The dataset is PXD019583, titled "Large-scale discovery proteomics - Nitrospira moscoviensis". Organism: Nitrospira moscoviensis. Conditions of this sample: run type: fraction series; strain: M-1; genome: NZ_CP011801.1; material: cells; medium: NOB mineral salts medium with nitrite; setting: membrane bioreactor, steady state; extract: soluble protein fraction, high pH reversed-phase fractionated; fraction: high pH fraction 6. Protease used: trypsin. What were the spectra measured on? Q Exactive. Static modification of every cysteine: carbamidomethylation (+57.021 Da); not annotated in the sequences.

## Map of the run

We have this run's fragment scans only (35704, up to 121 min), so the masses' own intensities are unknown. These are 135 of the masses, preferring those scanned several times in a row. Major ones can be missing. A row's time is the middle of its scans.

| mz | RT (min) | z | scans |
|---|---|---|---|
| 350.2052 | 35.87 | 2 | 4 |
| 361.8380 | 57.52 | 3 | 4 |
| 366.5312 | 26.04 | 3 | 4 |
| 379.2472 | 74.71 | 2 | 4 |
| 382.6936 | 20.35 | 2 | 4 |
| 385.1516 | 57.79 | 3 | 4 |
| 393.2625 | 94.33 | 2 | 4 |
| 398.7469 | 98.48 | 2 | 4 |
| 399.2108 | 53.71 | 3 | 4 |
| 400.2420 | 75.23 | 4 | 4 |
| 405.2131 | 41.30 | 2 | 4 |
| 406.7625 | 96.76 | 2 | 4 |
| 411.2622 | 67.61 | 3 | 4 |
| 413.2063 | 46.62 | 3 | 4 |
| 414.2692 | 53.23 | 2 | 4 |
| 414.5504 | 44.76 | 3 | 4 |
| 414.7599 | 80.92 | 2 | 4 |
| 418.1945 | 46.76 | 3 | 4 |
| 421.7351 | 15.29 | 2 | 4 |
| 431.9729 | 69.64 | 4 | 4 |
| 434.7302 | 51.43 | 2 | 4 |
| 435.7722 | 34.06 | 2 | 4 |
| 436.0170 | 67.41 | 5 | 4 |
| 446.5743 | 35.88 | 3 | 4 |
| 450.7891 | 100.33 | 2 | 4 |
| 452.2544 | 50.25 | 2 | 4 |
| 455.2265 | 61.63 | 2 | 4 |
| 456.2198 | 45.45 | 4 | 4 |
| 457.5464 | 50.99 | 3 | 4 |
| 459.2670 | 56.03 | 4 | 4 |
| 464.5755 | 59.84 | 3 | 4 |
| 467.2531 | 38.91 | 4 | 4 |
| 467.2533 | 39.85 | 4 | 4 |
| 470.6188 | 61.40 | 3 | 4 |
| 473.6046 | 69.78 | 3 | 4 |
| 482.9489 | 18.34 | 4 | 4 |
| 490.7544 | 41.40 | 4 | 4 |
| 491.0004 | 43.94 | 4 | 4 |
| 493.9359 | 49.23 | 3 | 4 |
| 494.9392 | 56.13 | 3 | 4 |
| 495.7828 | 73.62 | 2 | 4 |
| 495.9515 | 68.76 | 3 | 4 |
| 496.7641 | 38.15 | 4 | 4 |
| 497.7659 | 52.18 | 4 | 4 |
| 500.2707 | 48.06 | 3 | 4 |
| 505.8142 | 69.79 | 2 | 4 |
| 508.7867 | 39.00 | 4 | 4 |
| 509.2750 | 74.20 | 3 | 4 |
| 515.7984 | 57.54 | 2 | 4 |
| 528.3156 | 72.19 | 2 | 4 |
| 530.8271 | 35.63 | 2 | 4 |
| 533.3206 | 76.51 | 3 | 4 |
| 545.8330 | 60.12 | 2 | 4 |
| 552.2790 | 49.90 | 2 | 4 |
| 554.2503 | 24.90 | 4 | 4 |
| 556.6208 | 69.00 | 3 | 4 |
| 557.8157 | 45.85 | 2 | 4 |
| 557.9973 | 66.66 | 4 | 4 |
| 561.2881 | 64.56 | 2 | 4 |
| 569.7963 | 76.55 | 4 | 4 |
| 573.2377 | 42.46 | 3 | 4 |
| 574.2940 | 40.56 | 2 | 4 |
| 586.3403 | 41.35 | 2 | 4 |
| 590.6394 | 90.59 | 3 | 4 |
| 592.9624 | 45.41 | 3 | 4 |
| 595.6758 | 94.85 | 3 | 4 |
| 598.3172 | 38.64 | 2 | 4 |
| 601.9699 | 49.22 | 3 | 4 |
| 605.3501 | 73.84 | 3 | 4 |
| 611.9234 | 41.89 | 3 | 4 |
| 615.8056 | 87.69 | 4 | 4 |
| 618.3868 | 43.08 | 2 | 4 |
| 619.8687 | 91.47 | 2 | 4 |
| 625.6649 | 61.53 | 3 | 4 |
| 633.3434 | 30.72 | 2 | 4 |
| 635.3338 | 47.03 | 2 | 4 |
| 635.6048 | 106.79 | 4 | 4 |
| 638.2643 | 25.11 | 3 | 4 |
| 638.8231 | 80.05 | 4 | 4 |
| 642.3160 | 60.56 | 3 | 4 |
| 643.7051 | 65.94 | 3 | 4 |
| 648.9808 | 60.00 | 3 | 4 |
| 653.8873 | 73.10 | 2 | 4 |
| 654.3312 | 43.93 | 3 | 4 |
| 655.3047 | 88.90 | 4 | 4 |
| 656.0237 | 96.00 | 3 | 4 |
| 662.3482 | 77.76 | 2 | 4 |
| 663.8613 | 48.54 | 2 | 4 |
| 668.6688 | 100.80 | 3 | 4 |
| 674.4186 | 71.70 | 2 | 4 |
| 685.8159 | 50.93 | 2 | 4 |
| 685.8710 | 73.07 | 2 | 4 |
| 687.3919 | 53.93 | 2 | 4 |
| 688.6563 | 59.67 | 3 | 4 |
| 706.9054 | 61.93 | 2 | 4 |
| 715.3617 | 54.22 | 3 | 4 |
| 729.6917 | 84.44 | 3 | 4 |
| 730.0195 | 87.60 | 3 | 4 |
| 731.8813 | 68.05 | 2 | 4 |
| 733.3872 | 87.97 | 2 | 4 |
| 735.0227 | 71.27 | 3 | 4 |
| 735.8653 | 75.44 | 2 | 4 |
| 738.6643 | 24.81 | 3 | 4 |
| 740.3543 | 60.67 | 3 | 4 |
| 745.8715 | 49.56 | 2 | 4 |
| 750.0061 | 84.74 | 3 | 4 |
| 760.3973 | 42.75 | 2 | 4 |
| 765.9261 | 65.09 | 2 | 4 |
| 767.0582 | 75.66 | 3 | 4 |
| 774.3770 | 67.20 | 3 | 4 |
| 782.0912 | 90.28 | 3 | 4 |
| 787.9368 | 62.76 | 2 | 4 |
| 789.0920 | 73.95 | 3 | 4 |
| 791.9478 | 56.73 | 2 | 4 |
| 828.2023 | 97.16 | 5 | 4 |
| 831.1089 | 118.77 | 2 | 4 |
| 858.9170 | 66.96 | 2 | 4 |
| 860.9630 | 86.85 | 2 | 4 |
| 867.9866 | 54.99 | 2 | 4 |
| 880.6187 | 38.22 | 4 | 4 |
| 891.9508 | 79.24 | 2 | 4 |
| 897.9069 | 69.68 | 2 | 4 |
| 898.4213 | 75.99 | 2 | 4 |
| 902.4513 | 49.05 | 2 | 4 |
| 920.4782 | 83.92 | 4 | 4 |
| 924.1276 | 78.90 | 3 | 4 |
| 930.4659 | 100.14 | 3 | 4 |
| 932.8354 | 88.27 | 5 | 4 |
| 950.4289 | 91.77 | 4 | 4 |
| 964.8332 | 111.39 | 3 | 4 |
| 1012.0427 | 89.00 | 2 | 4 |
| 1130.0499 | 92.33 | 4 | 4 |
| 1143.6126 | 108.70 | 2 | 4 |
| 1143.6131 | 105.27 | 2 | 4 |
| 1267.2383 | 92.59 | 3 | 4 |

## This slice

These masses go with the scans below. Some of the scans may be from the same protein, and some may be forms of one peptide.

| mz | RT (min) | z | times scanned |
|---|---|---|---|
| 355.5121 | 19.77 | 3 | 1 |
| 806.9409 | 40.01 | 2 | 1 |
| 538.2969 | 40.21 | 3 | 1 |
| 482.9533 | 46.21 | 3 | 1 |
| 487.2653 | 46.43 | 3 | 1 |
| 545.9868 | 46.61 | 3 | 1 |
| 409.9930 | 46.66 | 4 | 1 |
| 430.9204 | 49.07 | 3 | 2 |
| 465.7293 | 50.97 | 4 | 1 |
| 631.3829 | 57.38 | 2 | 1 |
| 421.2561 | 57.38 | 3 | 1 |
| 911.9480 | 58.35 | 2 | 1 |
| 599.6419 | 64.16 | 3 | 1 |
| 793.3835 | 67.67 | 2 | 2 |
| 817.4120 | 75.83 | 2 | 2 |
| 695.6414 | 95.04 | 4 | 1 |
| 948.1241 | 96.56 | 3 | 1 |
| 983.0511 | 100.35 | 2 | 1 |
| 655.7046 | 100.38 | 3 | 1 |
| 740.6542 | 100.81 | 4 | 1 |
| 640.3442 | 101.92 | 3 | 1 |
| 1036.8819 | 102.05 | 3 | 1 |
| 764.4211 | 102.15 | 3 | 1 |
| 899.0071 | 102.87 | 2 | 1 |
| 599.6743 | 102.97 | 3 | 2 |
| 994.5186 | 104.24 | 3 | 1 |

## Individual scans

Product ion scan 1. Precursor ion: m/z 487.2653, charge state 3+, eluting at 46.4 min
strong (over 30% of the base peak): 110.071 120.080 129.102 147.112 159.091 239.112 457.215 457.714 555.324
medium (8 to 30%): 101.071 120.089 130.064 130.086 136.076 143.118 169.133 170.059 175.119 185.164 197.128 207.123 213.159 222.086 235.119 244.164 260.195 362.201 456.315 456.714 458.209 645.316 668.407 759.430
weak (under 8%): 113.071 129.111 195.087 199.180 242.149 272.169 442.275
Ions assigned: 147.112 -> y1 +K | 362.201 -> y4 +ASG | 645.316 -> y7 +GPE | 555.324 -> b5 | 668.407 -> b6 +I | 129.102 -> y1-H2O | 130.086 -> y1-NH3 | 120.080 -> F immonium
Candidate peptides:
1. GRVIEIFGPEASGK (confidence 0.90)
Source protein: Protein RecA (recA, A0A0K2GE94)

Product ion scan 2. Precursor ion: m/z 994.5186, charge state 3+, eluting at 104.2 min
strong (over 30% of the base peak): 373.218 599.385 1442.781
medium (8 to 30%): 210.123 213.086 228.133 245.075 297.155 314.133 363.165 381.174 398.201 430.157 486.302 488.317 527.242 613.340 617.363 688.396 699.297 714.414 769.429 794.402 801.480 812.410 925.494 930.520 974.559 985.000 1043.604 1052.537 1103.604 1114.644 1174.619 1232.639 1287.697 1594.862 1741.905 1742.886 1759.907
Ions assigned: 488.317 -> y4 | 617.363 -> y5 +E | 688.396 -> y6 +A | 801.480 -> y7 +I | 930.520 -> y8 +E | 1043.604 -> y9 +L | 1114.644 -> y10 +A | 812.410 -> b8 | 925.494 -> b9 +L | 613.340 -> y11-NH3++ | 794.402 -> b8-H2O | 314.133 -> internal-PDT | 430.157 -> internal-QADD
Candidate peptides:
1. LGVQADDLLVSQPDTGEQALEIAETLVR isolated at M+1 (confidence 0.90)
Source protein: Protein RecA (recA, A0A0K2GE94)

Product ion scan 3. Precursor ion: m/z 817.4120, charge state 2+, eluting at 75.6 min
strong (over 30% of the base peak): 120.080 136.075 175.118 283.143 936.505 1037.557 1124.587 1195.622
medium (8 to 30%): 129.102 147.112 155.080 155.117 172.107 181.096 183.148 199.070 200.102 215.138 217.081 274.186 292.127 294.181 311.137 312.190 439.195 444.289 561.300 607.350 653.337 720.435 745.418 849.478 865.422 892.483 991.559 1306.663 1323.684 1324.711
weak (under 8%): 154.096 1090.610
Ions assigned: 175.118 -> y1 +R | 274.186 -> y2 +V | 444.289 -> y4 +GL | 607.350 -> y5 +Y | 720.435 -> y6 +L | 849.478 -> y7 +E | 936.505 -> y8 +S | 1037.557 -> y9 +T | 1124.587 -> y10 +S | 1195.622 -> y11 +A | 1323.684 -> y12 +Q | 311.137 -> b2 +FY | 439.195 -> b3 +Q | 1306.663 -> y12-NH3 | 653.337 -> y12-H2O++ | 283.143 -> a2 | 172.107 -> internal-QA-CO | 199.070 -> internal-SE-H2O | 200.102 -> internal-QA | 217.081 -> internal-SE | 292.127 -> internal-YQ | 120.080 -> F immonium | 136.075 -> Y immonium
Candidate peptides:
1. FYQASTSELYGLVR (confidence 0.99)
Source protein: GDP-mannose 4,6-dehydratase (gmd, A0A0K2GG40)

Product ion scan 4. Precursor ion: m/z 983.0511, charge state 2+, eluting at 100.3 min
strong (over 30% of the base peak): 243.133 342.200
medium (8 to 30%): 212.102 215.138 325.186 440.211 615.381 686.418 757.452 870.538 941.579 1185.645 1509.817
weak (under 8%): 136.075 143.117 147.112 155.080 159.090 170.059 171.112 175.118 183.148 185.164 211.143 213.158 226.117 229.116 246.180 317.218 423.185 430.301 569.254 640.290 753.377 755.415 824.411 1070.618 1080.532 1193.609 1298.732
Ions assigned: 147.112 -> y1 +K | 246.180 -> y2 +V | 317.218 -> y3 +A | 430.301 -> y4 +L | 615.381 -> y6 +GQ | 686.418 -> y7 +A | 757.452 -> y8 +A | 870.538 -> y9 +L | 941.579 -> y10 +A | 1070.618 -> y11 +E | 1185.645 -> y12 +D | 1298.732 -> y13 +L | 1509.817 -> y15 +PN | 755.415 -> y15++ | 243.133 -> b2 +LE | 342.200 -> b3 +V | 215.138 -> a2 | 143.117 -> internal-AV-CO | 171.112 -> internal-AV | 183.148 -> internal-LP-CO | 185.164 -> internal-VL-CO | 211.143 -> internal-LP | 212.102 -> internal-PN | 213.158 -> internal-VL | 229.116 -> internal-EV | 325.186 -> internal-LPN | 440.211 -> internal-PNLD | 569.254 -> internal-PNLDE | 640.290 -> internal-PNLDEA
Candidate peptides:
1. LEVLPNLDEALAAGQLAVK isolated at M+1 (confidence 0.99)
Source protein: Peptidase C14 caspase domain-containing protein (NITMOv2_3180, A0A0K2GFF4)

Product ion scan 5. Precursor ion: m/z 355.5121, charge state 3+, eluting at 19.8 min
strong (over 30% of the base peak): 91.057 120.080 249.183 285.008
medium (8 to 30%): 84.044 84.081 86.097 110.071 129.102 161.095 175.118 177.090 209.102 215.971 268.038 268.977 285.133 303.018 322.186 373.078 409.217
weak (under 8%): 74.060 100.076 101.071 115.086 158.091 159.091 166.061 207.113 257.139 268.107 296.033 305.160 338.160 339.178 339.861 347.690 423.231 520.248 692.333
Ions assigned: 175.118 -> y1 +R | 322.186 -> y2 +F | 409.217 -> y3 +S | 158.091 -> y1-NH3 | 305.160 -> y2-NH3 | 520.248 -> y4-NH3 | 692.333 -> y6-NH3 | 338.160 -> b3-H2O | 74.060 -> T immonium | 84.044 -> Q-NH3 immonium | 101.071 -> Q immonium | 110.071 -> H immonium | 120.080 -> F immonium
Candidate peptides:
1. AFHATQSFR (confidence 0.90)
Source protein: Orotate phosphoribosyltransferase (pyrE, A0A0K2G6V4)

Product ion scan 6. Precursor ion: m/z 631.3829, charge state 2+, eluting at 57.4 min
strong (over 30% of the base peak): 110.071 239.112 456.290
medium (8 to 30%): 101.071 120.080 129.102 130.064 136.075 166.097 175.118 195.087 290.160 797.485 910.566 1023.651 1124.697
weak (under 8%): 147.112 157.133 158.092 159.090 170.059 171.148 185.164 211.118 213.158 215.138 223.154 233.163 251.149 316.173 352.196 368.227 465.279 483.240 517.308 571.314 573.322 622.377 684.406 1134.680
Ions assigned: 175.118 -> y1 +R | 456.290 -> y4 +API | 571.314 -> y5 +D | 684.406 -> y6 +I | 797.485 -> y7 +I | 910.566 -> y8 +L | 1023.651 -> y9 +L | 1124.697 -> y10 +T | 239.112 -> b2 +HT | 352.196 -> b3 +L | 465.279 -> b4 +L | 158.092 -> y1-NH3 | 368.227 -> y3-NH3 | 211.118 -> a2 | 622.377 -> prec-H2O++ | 215.138 -> internal-TL | 110.071 -> H immonium
Candidate peptides:
1. HTLLIIDAPIR (confidence 0.99)
Source protein: Peptidase C14 caspase domain-containing protein (NITMOv2_3180, A0A0K2GFF4)

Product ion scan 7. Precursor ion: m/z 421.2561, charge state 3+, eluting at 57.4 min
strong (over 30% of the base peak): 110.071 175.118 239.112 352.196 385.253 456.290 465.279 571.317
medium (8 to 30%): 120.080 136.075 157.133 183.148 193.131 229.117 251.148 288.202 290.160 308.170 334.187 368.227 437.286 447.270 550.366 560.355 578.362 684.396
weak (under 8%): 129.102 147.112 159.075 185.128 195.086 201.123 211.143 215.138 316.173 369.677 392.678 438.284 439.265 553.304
The same neutral mass as scan 6, in a different charge state and at about the same time. Recurring here: that scan's b2, b3, b4, y1, y4, y5 and y6.
Ions assigned: 175.118 -> y1 +R | 288.202 -> y2 +I | 385.253 -> y3 +P | 193.131 -> y3++ | 456.290 -> y4 +A | 571.317 -> y5 +D | 684.396 -> y6 +I | 239.112 -> b2 +HT | 352.196 -> b3 +L | 465.279 -> b4 +L | 578.362 -> b5 +I | 368.227 -> y3-NH3 | 553.304 -> y5-H2O | 334.187 -> b3-H2O | 447.270 -> b4-H2O | 560.355 -> b5-H2O | 437.286 -> a4 | 550.366 -> a5 | 183.148 -> internal-PI-CO | 201.123 -> internal-ID-CO | 211.143 -> internal-PI | 215.138 -> internal-TL | 229.117 -> internal-ID | 110.071 -> H immonium
Candidate peptides:
1. HTLLIIDAPIR (confidence 0.99)
Source protein: Peptidase C14 caspase domain-containing protein (NITMOv2_3180, A0A0K2GFF4)

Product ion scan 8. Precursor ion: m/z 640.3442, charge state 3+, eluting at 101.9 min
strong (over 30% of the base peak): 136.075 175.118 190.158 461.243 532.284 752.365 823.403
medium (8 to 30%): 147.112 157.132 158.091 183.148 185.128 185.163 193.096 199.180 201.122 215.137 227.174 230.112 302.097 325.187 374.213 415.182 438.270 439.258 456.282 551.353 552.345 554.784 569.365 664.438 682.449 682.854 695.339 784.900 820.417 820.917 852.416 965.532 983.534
Ions assigned: 175.118 -> y1 +R | 374.213 -> y4 +AGA | 461.243 -> y5 +S | 532.284 -> y6 +A | 695.339 -> y7 +Y | 752.365 -> y8 +G | 823.403 -> y9 +A | 230.112 -> b2 +QT | 456.282 -> b4 +LL | 569.365 -> b5 +L | 682.449 -> b6 +L | 983.534 -> b9 +ADD | 158.091 -> y1-NH3 | 325.187 -> b3-H2O | 438.270 -> b4-H2O | 439.258 -> b4-NH3 | 551.353 -> b5-H2O | 552.345 -> b5-NH3 | 664.438 -> b6-H2O | 965.532 -> b9-H2O | 157.132 -> internal-LA-CO | 185.128 -> internal-LA | 199.180 -> internal-LL-CO | 215.137 -> internal-TL | 227.174 -> internal-LL | 302.097 -> internal-ADD | 415.182 -> internal-LADD | 136.075 -> Y immonium
Candidate peptides:
1. QTLLLLADDLAGYASAGAR (confidence 0.99)
Source protein: Ribosomal protein L11 methyltransferase (prmA, A0A0K2G996)

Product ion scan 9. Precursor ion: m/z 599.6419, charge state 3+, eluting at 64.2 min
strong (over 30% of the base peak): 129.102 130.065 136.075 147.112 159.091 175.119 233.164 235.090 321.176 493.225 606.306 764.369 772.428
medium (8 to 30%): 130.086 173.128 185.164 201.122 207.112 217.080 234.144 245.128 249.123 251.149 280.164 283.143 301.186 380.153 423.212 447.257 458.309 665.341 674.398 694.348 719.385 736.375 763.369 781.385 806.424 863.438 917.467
Ions assigned: 147.112 -> y1 +K | 234.144 -> y2 +S | 321.176 -> y3 +S | 493.225 -> y5 +GD | 606.306 -> y6 +L | 719.385 -> y7 +L | 806.424 -> y8 +S | 764.369 -> b6 | 863.438 -> b7 +V | 129.102 -> y1-H2O | 130.086 -> y1-NH3 | 283.143 -> a2 | 736.375 -> a6 | 173.128 -> internal-SL-CO | 201.122 -> internal-SL | 136.075 -> Y immonium
Candidate peptides:
1. YFRPAEVQSLLGDSSK (confidence 0.99)
Source protein: GDP-mannose 4,6-dehydratase (gmd, A0A0K2GG40)

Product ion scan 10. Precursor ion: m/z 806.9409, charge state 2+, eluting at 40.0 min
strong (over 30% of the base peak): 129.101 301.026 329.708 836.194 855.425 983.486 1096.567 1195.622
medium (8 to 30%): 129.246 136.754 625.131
Ions assigned: 855.425 -> y8 | 983.486 -> y10 +GA | 1096.567 -> y11 +L | 1195.622 -> y12 +V
Candidate peptides:
1. KAAFVLGAGPQTPAER (confidence 0.90)
Source protein: Peptidase C14 caspase domain-containing protein (NITMOv2_3180, A0A0K2GFF4)

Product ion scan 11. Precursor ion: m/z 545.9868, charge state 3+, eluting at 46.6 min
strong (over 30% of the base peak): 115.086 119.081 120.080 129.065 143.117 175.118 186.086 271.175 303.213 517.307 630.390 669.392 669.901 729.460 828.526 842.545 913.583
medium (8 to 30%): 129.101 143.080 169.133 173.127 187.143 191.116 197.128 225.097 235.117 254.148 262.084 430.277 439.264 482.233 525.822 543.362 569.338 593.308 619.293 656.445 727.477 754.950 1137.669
Ions assigned: 303.213 -> y2 +RK | 517.307 -> y4 +VD | 630.390 -> y5 +I | 729.460 -> y6 +V | 842.545 -> y7 +L | 913.583 -> y8 +A | 525.822 -> y9++ +H | 1137.669 -> y10 +S | 569.338 -> y10++ | 669.392 -> y12++ +TV | 129.065 -> b2 +GA | 186.086 -> b3 +G | 129.101 -> y1-H2O
Candidate peptides:
1. GAGLTVSHALVIVDRK (confidence 0.99)
Source protein: Orotate phosphoribosyltransferase (pyrE, A0A0K2G6V4)

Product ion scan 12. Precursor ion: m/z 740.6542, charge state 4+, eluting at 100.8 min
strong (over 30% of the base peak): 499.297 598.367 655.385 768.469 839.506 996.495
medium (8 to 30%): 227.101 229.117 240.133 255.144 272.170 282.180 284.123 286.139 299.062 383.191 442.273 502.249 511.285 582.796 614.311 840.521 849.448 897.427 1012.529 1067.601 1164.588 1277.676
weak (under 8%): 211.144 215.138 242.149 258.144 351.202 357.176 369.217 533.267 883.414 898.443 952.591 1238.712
Ions assigned: 272.170 -> y2 +PR | 442.273 -> y4 +GL | 499.297 -> y5 +G | 598.367 -> y6 +V | 655.385 -> y7 +G | 768.469 -> y8 +L | 839.506 -> y9 +A | 952.591 -> y10 +I | 242.149 -> b3 +LGA | 357.176 -> b4 +D | 614.311 -> b6 +EK | 897.427 -> b9 +PAD | 996.495 -> b10 +V | 1164.588 -> b12 +PA | 582.796 -> b12++ | 1277.676 -> b13 +I | 255.144 -> y2-NH3 | 383.191 -> b8-NH3++ | 211.144 -> internal-LP | 229.117 -> internal-LD | 240.133 -> internal-EK-H2O | 258.144 -> internal-EK | 282.180 -> internal-PAI | 284.123 -> internal-PAD | 286.139 -> internal-ADV
Candidate peptides:
1. LGADEKPADVPAISTGSLGLDIALGVGGLPR (confidence 0.99)
Source protein: Protein RecA (recA, A0A0K2GE94)

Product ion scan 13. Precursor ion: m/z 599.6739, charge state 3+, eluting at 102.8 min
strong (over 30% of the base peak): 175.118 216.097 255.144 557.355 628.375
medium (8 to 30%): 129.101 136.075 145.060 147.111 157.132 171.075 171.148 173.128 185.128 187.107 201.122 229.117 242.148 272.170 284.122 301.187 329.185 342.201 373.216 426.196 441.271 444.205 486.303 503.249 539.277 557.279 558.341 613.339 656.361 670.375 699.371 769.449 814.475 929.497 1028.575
Ions assigned: 175.118 -> y1 +R | 272.170 -> y2 +P | 373.216 -> y3 +T | 486.303 -> y4 +L | 628.375 -> y6 +AA | 814.475 -> y8 +SV | 929.497 -> y9 +D | 1028.575 -> y10 +V | 145.060 -> b2 +SG | 216.097 -> b3 +A | 329.185 -> b4 +I | 444.205 -> b5 +D | 670.375 -> b7 +LI | 769.449 -> b8 +V | 255.144 -> y2-NH3 | 426.196 -> b5-H2O | 539.277 -> b6-H2O | 301.187 -> a4 | 157.132 -> internal-AI-CO | 185.128 -> internal-AI | 187.107 -> internal-SV | 201.122 -> internal-ID-CO | 229.117 -> internal-ID | 242.148 -> internal-GAI | 342.201 -> internal-IDL | 441.271 -> internal-DLIV
Candidate peptides:
1. SGAIDLIVVDSVAALTPR (confidence 0.99)
Source protein: Protein RecA (recA, A0A0K2GE94)

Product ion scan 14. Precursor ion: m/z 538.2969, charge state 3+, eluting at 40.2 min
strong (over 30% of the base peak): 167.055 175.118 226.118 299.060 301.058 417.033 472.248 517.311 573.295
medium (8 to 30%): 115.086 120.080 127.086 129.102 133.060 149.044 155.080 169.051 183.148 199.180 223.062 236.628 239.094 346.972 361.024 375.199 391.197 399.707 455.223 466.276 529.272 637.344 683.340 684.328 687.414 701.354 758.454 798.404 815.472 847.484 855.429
Ions assigned: 175.118 -> y1 +R | 375.199 -> y3 +AE | 472.248 -> y4 +P | 236.628 -> y4++ | 573.295 -> y5 +T | 701.354 -> y6 +Q | 798.404 -> y7 +P | 399.707 -> y7++ | 855.429 -> y8 +G | 517.311 -> b5 | 687.414 -> b7 +LG | 758.454 -> b8 +A | 815.472 -> b9 +G | 455.223 -> y4-NH3 | 683.340 -> y6-H2O | 684.328 -> y6-NH3 | 391.197 -> y7-NH3++ | 127.086 -> b3-H2O++ | 155.080 -> internal-GP | 226.118 -> internal-PQ | 120.080 -> F immonium
Candidate peptides:
1. KAAFVLGAGPQTPAER (confidence 0.99)
Source protein: Peptidase C14 caspase domain-containing protein (NITMOv2_3180, A0A0K2GFF4)

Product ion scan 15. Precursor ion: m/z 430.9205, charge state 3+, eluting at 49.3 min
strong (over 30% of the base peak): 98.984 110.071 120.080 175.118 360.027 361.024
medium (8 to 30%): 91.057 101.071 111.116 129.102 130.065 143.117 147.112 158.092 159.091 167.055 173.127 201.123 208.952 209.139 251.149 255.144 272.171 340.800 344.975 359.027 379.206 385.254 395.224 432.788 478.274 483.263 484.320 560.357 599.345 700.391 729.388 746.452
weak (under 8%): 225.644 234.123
Ions assigned: 175.118 -> y1 +R | 272.171 -> y2 +P | 385.254 -> y3 +L | 484.320 -> y4 +V | 599.345 -> y5 +D | 700.391 -> y6 +T | 251.149 -> b2 +LH | 379.206 -> b3 +Q | 478.274 -> b4 +V | 158.092 -> y1-NH3 | 255.144 -> y2-NH3 | 101.071 -> Q immonium | 110.071 -> H immonium
Candidate peptides:
1. LHQVLTDVLPR (confidence 0.99)
Source protein: Peptidase C14 caspase domain-containing protein (NITMOv2_3180, A0A0K2GFF4)

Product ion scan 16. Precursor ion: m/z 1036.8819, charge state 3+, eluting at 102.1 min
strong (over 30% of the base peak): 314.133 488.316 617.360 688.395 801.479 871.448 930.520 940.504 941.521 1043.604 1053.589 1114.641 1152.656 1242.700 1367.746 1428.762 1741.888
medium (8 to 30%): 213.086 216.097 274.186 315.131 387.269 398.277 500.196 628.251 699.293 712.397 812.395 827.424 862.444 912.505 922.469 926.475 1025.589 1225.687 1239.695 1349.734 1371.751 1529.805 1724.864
Ions assigned: 274.186 -> y2 +VR | 387.269 -> y3 +L | 488.316 -> y4 +T | 617.360 -> y5 +E | 688.395 -> y6 +A | 801.479 -> y7 +I | 930.520 -> y8 +E | 1043.604 -> y9 +L | 1114.641 -> y10 +A | 1242.700 -> y11 +Q | 1371.751 -> y12 +E | 1428.762 -> y13 +G | 1529.805 -> y14 +T | 1741.888 -> y16 +PD | 871.448 -> y16++ | 398.277 -> b4 | 712.397 -> b7 +QAD | 827.424 -> b8 +D | 940.504 -> b9 +L | 1053.589 -> b10 +L | 1152.656 -> b11 +V | 1239.695 -> b12 +S | 1367.746 -> b13 +Q | 912.505 -> y8-H2O | 1025.589 -> y9-H2O | 1724.864 -> y16-NH3 | 862.444 -> y16-H2O++ | 926.475 -> y17-H2O++ | 1349.734 -> b13-H2O | 213.086 -> internal-PD | 216.097 -> internal-SQ | 314.133 -> internal-PDT | 315.131 -> internal-QAD | 500.196 -> internal-PDTGE | 628.251 -> internal-PDTGEQ
Candidate peptides:
1. KLGVQADDLLVSQPDTGEQALEIAETLVR (confidence 0.99)
Source protein: Protein RecA (recA, A0A0K2GE94)

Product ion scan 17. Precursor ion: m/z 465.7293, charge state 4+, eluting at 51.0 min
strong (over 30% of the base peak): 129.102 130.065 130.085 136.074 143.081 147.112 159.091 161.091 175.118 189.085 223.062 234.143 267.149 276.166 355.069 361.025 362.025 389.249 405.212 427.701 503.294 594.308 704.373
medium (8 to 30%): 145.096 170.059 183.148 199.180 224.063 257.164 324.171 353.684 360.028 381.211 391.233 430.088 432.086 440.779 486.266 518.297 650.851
Ions assigned: 175.118 -> y1 +R | 276.166 -> y2 +T | 389.249 -> y3 +L | 503.294 -> y4 +N | 427.701 -> b7++ | 486.266 -> y4-NH3 | 267.149 -> a2
Candidate peptides:
1. FFLHHGDLTDSSNLTR (confidence 0.90)
Source protein: GDP-mannose 4,6-dehydratase (gmd, A0A0K2GG40)

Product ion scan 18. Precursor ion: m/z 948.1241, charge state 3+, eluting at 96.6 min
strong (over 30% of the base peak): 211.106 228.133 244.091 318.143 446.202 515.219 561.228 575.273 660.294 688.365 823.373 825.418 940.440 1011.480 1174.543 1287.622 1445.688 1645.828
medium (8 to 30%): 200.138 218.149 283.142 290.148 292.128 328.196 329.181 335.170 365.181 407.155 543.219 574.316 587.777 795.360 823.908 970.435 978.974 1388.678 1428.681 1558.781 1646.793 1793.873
Ions assigned: 218.149 -> y2 +AK | 575.273 -> y5 +NDQ | 688.365 -> y6 +L | 825.418 -> y7 +H | 940.440 -> y8 +D | 1011.480 -> y9 +A | 1174.543 -> y10 +Y | 587.777 -> y10++ | 1287.622 -> y11 +L | 1388.678 -> y12 +T | 1445.688 -> y13 +G | 1558.781 -> y14 +L | 1645.828 -> y15 +S | 228.133 -> b2 +LN | 328.196 -> y3-H2O | 329.181 -> y3-NH3 | 1428.681 -> y13-NH3 | 211.106 -> b2-NH3 | 365.181 -> b4-NH3 | 200.138 -> a2 | 244.091 -> internal-QD | 292.128 -> internal-YQ | 318.143 -> internal-PGY | 407.155 -> internal-YQD | 446.202 -> internal-PGYQ | 561.228 -> internal-PGYQD | 660.294 -> internal-PGYQDV
Candidate peptides:
1. LNPGYQDVYFSLGTLYADHLNDQAK (confidence 0.99)
Source protein: Peptidase C14 caspase domain-containing protein (NITMOv2_3180, A0A0K2GFF4)

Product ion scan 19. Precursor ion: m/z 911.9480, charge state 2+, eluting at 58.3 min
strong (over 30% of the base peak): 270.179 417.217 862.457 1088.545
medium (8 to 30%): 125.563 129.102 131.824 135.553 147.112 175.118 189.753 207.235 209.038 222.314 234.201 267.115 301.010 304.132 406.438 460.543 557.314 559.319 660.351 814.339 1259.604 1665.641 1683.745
Ions assigned: 147.112 -> y1 +K | 559.319 -> y6 | 660.351 -> y7 +T | 862.457 -> y9 +TT | 1088.545 -> y11 +PE | 1259.604 -> y13 +GN | 270.179 -> b3 +LGV | 417.217 -> b4 +M(+15.99) | 129.102 -> y1-H2O | 304.132 -> internal-GVM(+15.99)
Candidate peptides:
1. LGVM(+15.99)FGNPETTTGGNALK (confidence 0.90)
Source protein: Protein RecA (recA, A0A0K2GE94)

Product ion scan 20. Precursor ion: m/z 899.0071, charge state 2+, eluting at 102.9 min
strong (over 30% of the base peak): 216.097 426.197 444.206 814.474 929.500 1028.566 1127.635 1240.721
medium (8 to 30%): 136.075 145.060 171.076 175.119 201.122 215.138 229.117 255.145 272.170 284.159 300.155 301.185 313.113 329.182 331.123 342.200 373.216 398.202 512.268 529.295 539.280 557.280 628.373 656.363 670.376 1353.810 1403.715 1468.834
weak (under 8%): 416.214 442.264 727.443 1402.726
Same neutral mass as scan 13, at another charge and at about the same time. Shared peaks include that scan's b7, y1, y2, y3, y6, y8, y9 and y10.
Ions assigned: 175.119 -> y1 +R | 272.170 -> y2 +P | 373.216 -> y3 +T | 628.373 -> y6 +AAL | 727.443 -> y7 +V | 814.474 -> y8 +S | 929.500 -> y9 +D | 1028.566 -> y10 +V | 1127.635 -> y11 +V | 1240.721 -> y12 +I | 1353.810 -> y13 +L | 1468.834 -> y14 +D | 145.060 -> b2 +SG | 216.097 -> b3 +A | 329.182 -> b4 +I | 444.206 -> b5 +D | 670.376 -> b7 +LI | 255.145 -> y2-NH3 | 426.197 -> b5-H2O | 539.280 -> b6-H2O | 301.185 -> a4 | 416.214 -> a5 | 201.122 -> internal-ID-CO | 215.138 -> internal-LT | 229.117 -> internal-ID | 300.155 -> internal-AID | 342.200 -> internal-IDL
Candidate peptides:
1. SGAIDLIVVDSVAALTPR (confidence 0.99)
Source protein: Protein RecA (recA, A0A0K2GE94)

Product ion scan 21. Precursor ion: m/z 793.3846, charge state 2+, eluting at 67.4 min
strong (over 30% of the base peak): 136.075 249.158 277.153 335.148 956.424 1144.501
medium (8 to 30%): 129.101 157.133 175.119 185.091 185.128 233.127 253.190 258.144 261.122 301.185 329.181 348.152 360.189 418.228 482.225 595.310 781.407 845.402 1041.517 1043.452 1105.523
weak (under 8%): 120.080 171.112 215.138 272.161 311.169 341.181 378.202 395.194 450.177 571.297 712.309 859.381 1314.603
Ions assigned: 175.119 -> y1 +R | 335.148 -> y2 +C | 450.177 -> y3 +D | 712.309 -> y5 +YV | 859.381 -> y6 +F | 956.424 -> y7 +P | 1043.452 -> y8 +S | 1144.501 -> y9 +T | 1314.603 -> y11 +GL | 185.128 -> b2 +LA | 272.161 -> b3 +S | 329.181 -> b4 +G | 311.169 -> b4-H2O | 157.133 -> a2 | 301.185 -> a4 | 171.112 -> internal-GL | 185.091 -> internal-SP | 215.138 -> internal-LT | 258.144 -> internal-SGL | 120.080 -> F immonium | 136.075 -> Y immonium
Candidate peptides:
1. LASGLTSPFYVDCR (confidence 0.99)
Source protein: Orotate phosphoribosyltransferase (pyrE, A0A0K2G6V4)
Probable co-eluting peptide: YLTTPYSYLSM(+15.99)TK (2+, m/z 792.38): 277.153 -> b2 | 378.202 -> b3 | 395.194 -> y3 | 482.225 -> y4 | 595.310 -> y5 | 845.402 -> y7 | 1105.523 -> y9

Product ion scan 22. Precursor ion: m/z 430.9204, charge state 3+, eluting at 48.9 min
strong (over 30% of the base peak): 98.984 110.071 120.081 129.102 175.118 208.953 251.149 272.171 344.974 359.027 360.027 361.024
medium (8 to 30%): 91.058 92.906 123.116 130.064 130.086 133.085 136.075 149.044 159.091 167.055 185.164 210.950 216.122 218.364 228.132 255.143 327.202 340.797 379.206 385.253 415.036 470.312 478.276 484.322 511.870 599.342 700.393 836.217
Same precursor as scan 15 and at about the same time. The peaks in common include scan 15's b3, b4, y1, y2, y3, y4, y5 and y6.
Ions assigned: 175.118 -> y1 +R | 272.171 -> y2 +P | 385.253 -> y3 +L | 484.322 -> y4 +V | 599.342 -> y5 +D | 700.393 -> y6 +T | 251.149 -> b2 +LH | 379.206 -> b3 +Q | 478.276 -> b4 +V | 255.143 -> y2-NH3 | 110.071 -> H immonium
Candidate peptides:
1. LHQVLTDVLPR (confidence 0.99)
Source protein: Peptidase C14 caspase domain-containing protein (NITMOv2_3180, A0A0K2GFF4)

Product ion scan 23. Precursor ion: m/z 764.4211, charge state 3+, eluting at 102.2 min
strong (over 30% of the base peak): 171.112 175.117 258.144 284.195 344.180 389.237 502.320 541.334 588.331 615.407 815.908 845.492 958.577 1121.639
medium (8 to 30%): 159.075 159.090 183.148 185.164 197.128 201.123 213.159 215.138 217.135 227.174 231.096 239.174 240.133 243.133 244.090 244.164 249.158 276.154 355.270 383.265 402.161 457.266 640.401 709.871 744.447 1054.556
Ions assigned: 276.154 -> y2 +EK | 389.237 -> y3 +L | 502.320 -> y4 +L | 615.407 -> y5 +L | 744.447 -> y6 +E | 845.492 -> y7 +T | 958.577 -> y8 +L | 1121.639 -> y9 +Y | 171.112 -> b2 +VA | 284.195 -> b3 +L | 383.265 -> b4 +V | 541.334 -> b6 +TG | 640.401 -> b7 +V | 258.144 -> y2-H2O | 588.331 -> y10-NH3++ | 355.270 -> a4 | 159.075 -> internal-TG | 185.164 -> internal-LV-CO | 197.128 -> internal-LT-H2O | 201.123 -> internal-VT | 213.159 -> internal-LV | 215.138 -> internal-LT | 227.174 -> internal-LL | 231.096 -> internal-TE | 243.133 -> internal-EL | 244.090 -> internal-QD | 344.180 -> internal-LTE | 402.161 -> internal-TGQD | 457.266 -> internal-LTEL
Candidate peptides:
1. VALVTGVTGQDGAYLTELLLEK isolated at M+1 (confidence 0.99)
Source protein: GDP-mannose 4,6-dehydratase (gmd, A0A0K2GG40)

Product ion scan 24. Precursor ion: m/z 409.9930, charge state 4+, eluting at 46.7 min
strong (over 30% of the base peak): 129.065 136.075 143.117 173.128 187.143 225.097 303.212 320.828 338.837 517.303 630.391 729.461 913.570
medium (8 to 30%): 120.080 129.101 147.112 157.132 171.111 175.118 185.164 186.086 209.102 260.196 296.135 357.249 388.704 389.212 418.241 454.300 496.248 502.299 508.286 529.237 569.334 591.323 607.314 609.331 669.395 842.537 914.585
Ions assigned: 147.112 -> y1 +K | 303.212 -> y2 +R | 418.241 -> y3 +D | 517.303 -> y4 +V | 630.391 -> y5 +I | 729.461 -> y6 +V | 842.537 -> y7 +L | 913.570 -> y8 +A | 569.334 -> y10++ +SH | 669.395 -> y12++ +TV | 129.065 -> b2 +GA | 186.086 -> b3 +G | 129.101 -> y1-H2O | 388.704 -> b9-H2O++ | 296.135 -> internal-SHA
Candidate peptides:
1. GAGLTVSHALVIVDRK isolated at M+1 (confidence 0.99)
Source protein: Orotate phosphoribosyltransferase (pyrE, A0A0K2G6V4)

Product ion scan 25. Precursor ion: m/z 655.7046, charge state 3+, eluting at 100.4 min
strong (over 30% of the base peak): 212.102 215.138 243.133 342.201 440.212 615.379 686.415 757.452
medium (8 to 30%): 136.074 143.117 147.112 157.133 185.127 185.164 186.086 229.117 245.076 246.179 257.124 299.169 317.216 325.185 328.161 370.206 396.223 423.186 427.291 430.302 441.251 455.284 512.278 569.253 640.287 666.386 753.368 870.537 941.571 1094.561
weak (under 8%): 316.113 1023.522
Ions assigned: 147.112 -> y1 +K | 246.179 -> y2 +V | 317.216 -> y3 +A | 430.302 -> y4 +L | 615.379 -> y6 +GQ | 686.415 -> y7 +A | 757.452 -> y8 +A | 870.537 -> y9 +L | 941.571 -> y10 +A | 243.133 -> b2 +LE | 342.201 -> b3 +V | 455.284 -> b4 +L | 1023.522 -> b9 | 1094.561 -> b10 +A | 215.138 -> a2 | 427.291 -> a4 | 157.133 -> internal-AL-CO | 185.127 -> internal-AL | 186.086 -> internal-GQ | 212.102 -> internal-PN | 229.117 -> internal-EV | 245.076 -> internal-DE | 257.124 -> internal-AGQ | 299.169 -> internal-GQL | 316.113 -> internal-DEA | 325.185 -> internal-LPN | 328.161 -> internal-AAGQ | 370.206 -> internal-AGQL | 440.212 -> internal-PNLD | 569.253 -> internal-PNLDE | 640.287 -> internal-PNLDEA
Candidate peptides:
1. LEVLPNLDEALAAGQLAVK isolated at M+1 (confidence 0.99)
Source protein: Peptidase C14 caspase domain-containing protein (NITMOv2_3180, A0A0K2GFF4)

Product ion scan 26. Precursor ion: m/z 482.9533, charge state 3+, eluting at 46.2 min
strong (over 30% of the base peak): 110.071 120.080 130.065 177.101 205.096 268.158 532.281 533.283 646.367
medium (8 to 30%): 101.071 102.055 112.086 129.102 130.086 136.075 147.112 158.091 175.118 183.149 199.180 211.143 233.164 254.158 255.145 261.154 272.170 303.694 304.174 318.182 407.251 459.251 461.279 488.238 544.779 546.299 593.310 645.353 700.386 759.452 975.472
Compared with scan 15, this peptide measures about 156.10 Da heavier. Shared peaks include that scan's y1 and y2. Shifted by that mass: scan 15's b2 to 407.251 (b3 here).
Ions assigned: 175.118 -> y1 +R | 272.170 -> y2 +P | 407.251 -> b3 +RLH | 268.158 -> b4++ +Q | 158.091 -> y1-NH3 | 254.158 -> y2-H2O | 255.145 -> y2-NH3 | 101.071 -> Q immonium | 110.071 -> H immonium | 112.086 -> R-NH3 immonium
Candidate peptides:
1. RLHQVLTDVLPR (confidence 0.90)
Source protein: Peptidase C14 caspase domain-containing protein (NITMOv2_3180, A0A0K2GFF4)

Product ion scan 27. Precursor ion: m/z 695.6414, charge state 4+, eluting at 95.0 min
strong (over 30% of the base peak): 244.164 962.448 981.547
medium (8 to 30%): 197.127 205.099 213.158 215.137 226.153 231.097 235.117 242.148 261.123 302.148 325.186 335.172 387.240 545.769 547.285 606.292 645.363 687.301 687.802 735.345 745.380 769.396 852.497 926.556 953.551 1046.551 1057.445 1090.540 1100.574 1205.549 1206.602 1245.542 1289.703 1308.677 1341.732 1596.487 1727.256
Ions assigned: 244.164 -> y2 +PK | 926.556 -> y8 | 1289.703 -> y11 +PHE | 645.363 -> y11++ | 1100.574 -> y19++ | 213.158 -> b2 +LV | 852.497 -> b7 | 981.547 -> b8 +E | 226.153 -> y2-H2O | 953.551 -> a8 | 325.186 -> internal-PVQ
Candidate peptides:
1. LVIRPSWEPVQLAPHEIELVLDPK isolated at M+1 (confidence 0.90)
Source protein: Ribosomal protein L11 methyltransferase (prmA, A0A0K2G996)

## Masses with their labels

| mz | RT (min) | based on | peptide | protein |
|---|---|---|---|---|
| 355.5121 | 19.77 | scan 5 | AFHATQSFR | pyrE |
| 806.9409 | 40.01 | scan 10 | KAAFVLGAGPQTPAER | Peptidase C14 caspase domain-containing protein (A0A0K2GFF4) |
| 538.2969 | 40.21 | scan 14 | KAAFVLGAGPQTPAER | Peptidase C14 caspase domain-containing protein (A0A0K2GFF4) |
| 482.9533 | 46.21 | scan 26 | RLHQVLTDVLPR | Peptidase C14 caspase domain-containing protein (A0A0K2GFF4) |
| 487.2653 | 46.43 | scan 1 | GRVIEIFGPEASGK | recA |
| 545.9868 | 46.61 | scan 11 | GAGLTVSHALVIVDRK | pyrE |
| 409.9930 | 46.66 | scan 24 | GAGLTVSHALVIVDRK isolated at M+1 | pyrE |
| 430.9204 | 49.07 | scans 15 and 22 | LHQVLTDVLPR | Peptidase C14 caspase domain-containing protein (A0A0K2GFF4) |
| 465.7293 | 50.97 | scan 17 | FFLHHGDLTDSSNLTR | gmd |
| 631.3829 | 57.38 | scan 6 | HTLLIIDAPIR | Peptidase C14 caspase domain-containing protein (A0A0K2GFF4) |
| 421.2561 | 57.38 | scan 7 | HTLLIIDAPIR | Peptidase C14 caspase domain-containing protein (A0A0K2GFF4) |
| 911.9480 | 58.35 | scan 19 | LGVM(+15.99)FGNPETTTGGNALK | recA |
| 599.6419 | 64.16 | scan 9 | YFRPAEVQSLLGDSSK | gmd |
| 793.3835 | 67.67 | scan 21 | LASGLTSPFYVDCR | pyrE |
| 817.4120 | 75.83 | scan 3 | FYQASTSELYGLVR | gmd |
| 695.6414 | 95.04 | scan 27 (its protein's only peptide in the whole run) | LVIRPSWEPVQLAPHEIELVLDPK isolated at M+1 | prmA (rests on one peptide) |
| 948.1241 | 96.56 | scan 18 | LNPGYQDVYFSLGTLYADHLNDQAK | Peptidase C14 caspase domain-containing protein (A0A0K2GFF4) |
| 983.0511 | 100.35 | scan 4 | LEVLPNLDEALAAGQLAVK isolated at M+1 | Peptidase C14 caspase domain-containing protein (A0A0K2GFF4) |
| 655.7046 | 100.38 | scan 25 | LEVLPNLDEALAAGQLAVK isolated at M+1 | Peptidase C14 caspase domain-containing protein (A0A0K2GFF4) |
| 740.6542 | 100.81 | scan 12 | LGADEKPADVPAISTGSLGLDIALGVGGLPR | recA |
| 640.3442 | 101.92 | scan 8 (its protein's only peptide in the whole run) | QTLLLLADDLAGYASAGAR | prmA (rests on one peptide) |
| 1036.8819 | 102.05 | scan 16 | KLGVQADDLLVSQPDTGEQALEIAETLVR | recA |
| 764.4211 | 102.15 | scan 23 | VALVTGVTGQDGAYLTELLLEK isolated at M+1 | gmd |
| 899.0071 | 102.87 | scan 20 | SGAIDLIVVDSVAALTPR | recA |
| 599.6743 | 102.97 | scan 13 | SGAIDLIVVDSVAALTPR | recA |
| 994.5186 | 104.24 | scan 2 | LGVQADDLLVSQPDTGEQALEIAETLVR isolated at M+1 | recA |

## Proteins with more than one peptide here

- Scans 1, 2, 12, 13, 16, 19 and 20: 6 peptides of Protein RecA (recA, A0A0K2GE94). These scans cover residues 30-74, 108-154 and 201-218 of its 357 residues.
- Scans 3, 9, 17 and 23: 4 peptides of GDP-mannose 4,6-dehydratase (gmd, A0A0K2GG40). These scans cover residues 6-27, 60-75, 130-143 and 302-317 of its 363 residues.
- Scans 4, 6, 7, 10, 14, 15, 18, 22, 25 and 26: 6 peptides of Peptidase C14 caspase domain-containing protein (NITMOv2_3180, A0A0K2GFF4). These scans cover residues 92-103, 163-173, 282-297, 347-365 and 400-424 of its 457 residues.
- Scans 5, 11, 21 and 24: 3 peptides of Orotate phosphoribosyltransferase (pyrE, A0A0K2G6V4). These scans cover residues 8-16, 25-38 and 143-158 of its 190 residues.
- Scans 8 and 27: 2 peptides of Ribosomal protein L11 methyltransferase (prmA, A0A0K2G996). These scans cover residues 96-119 and 221-239 of its 289 residues.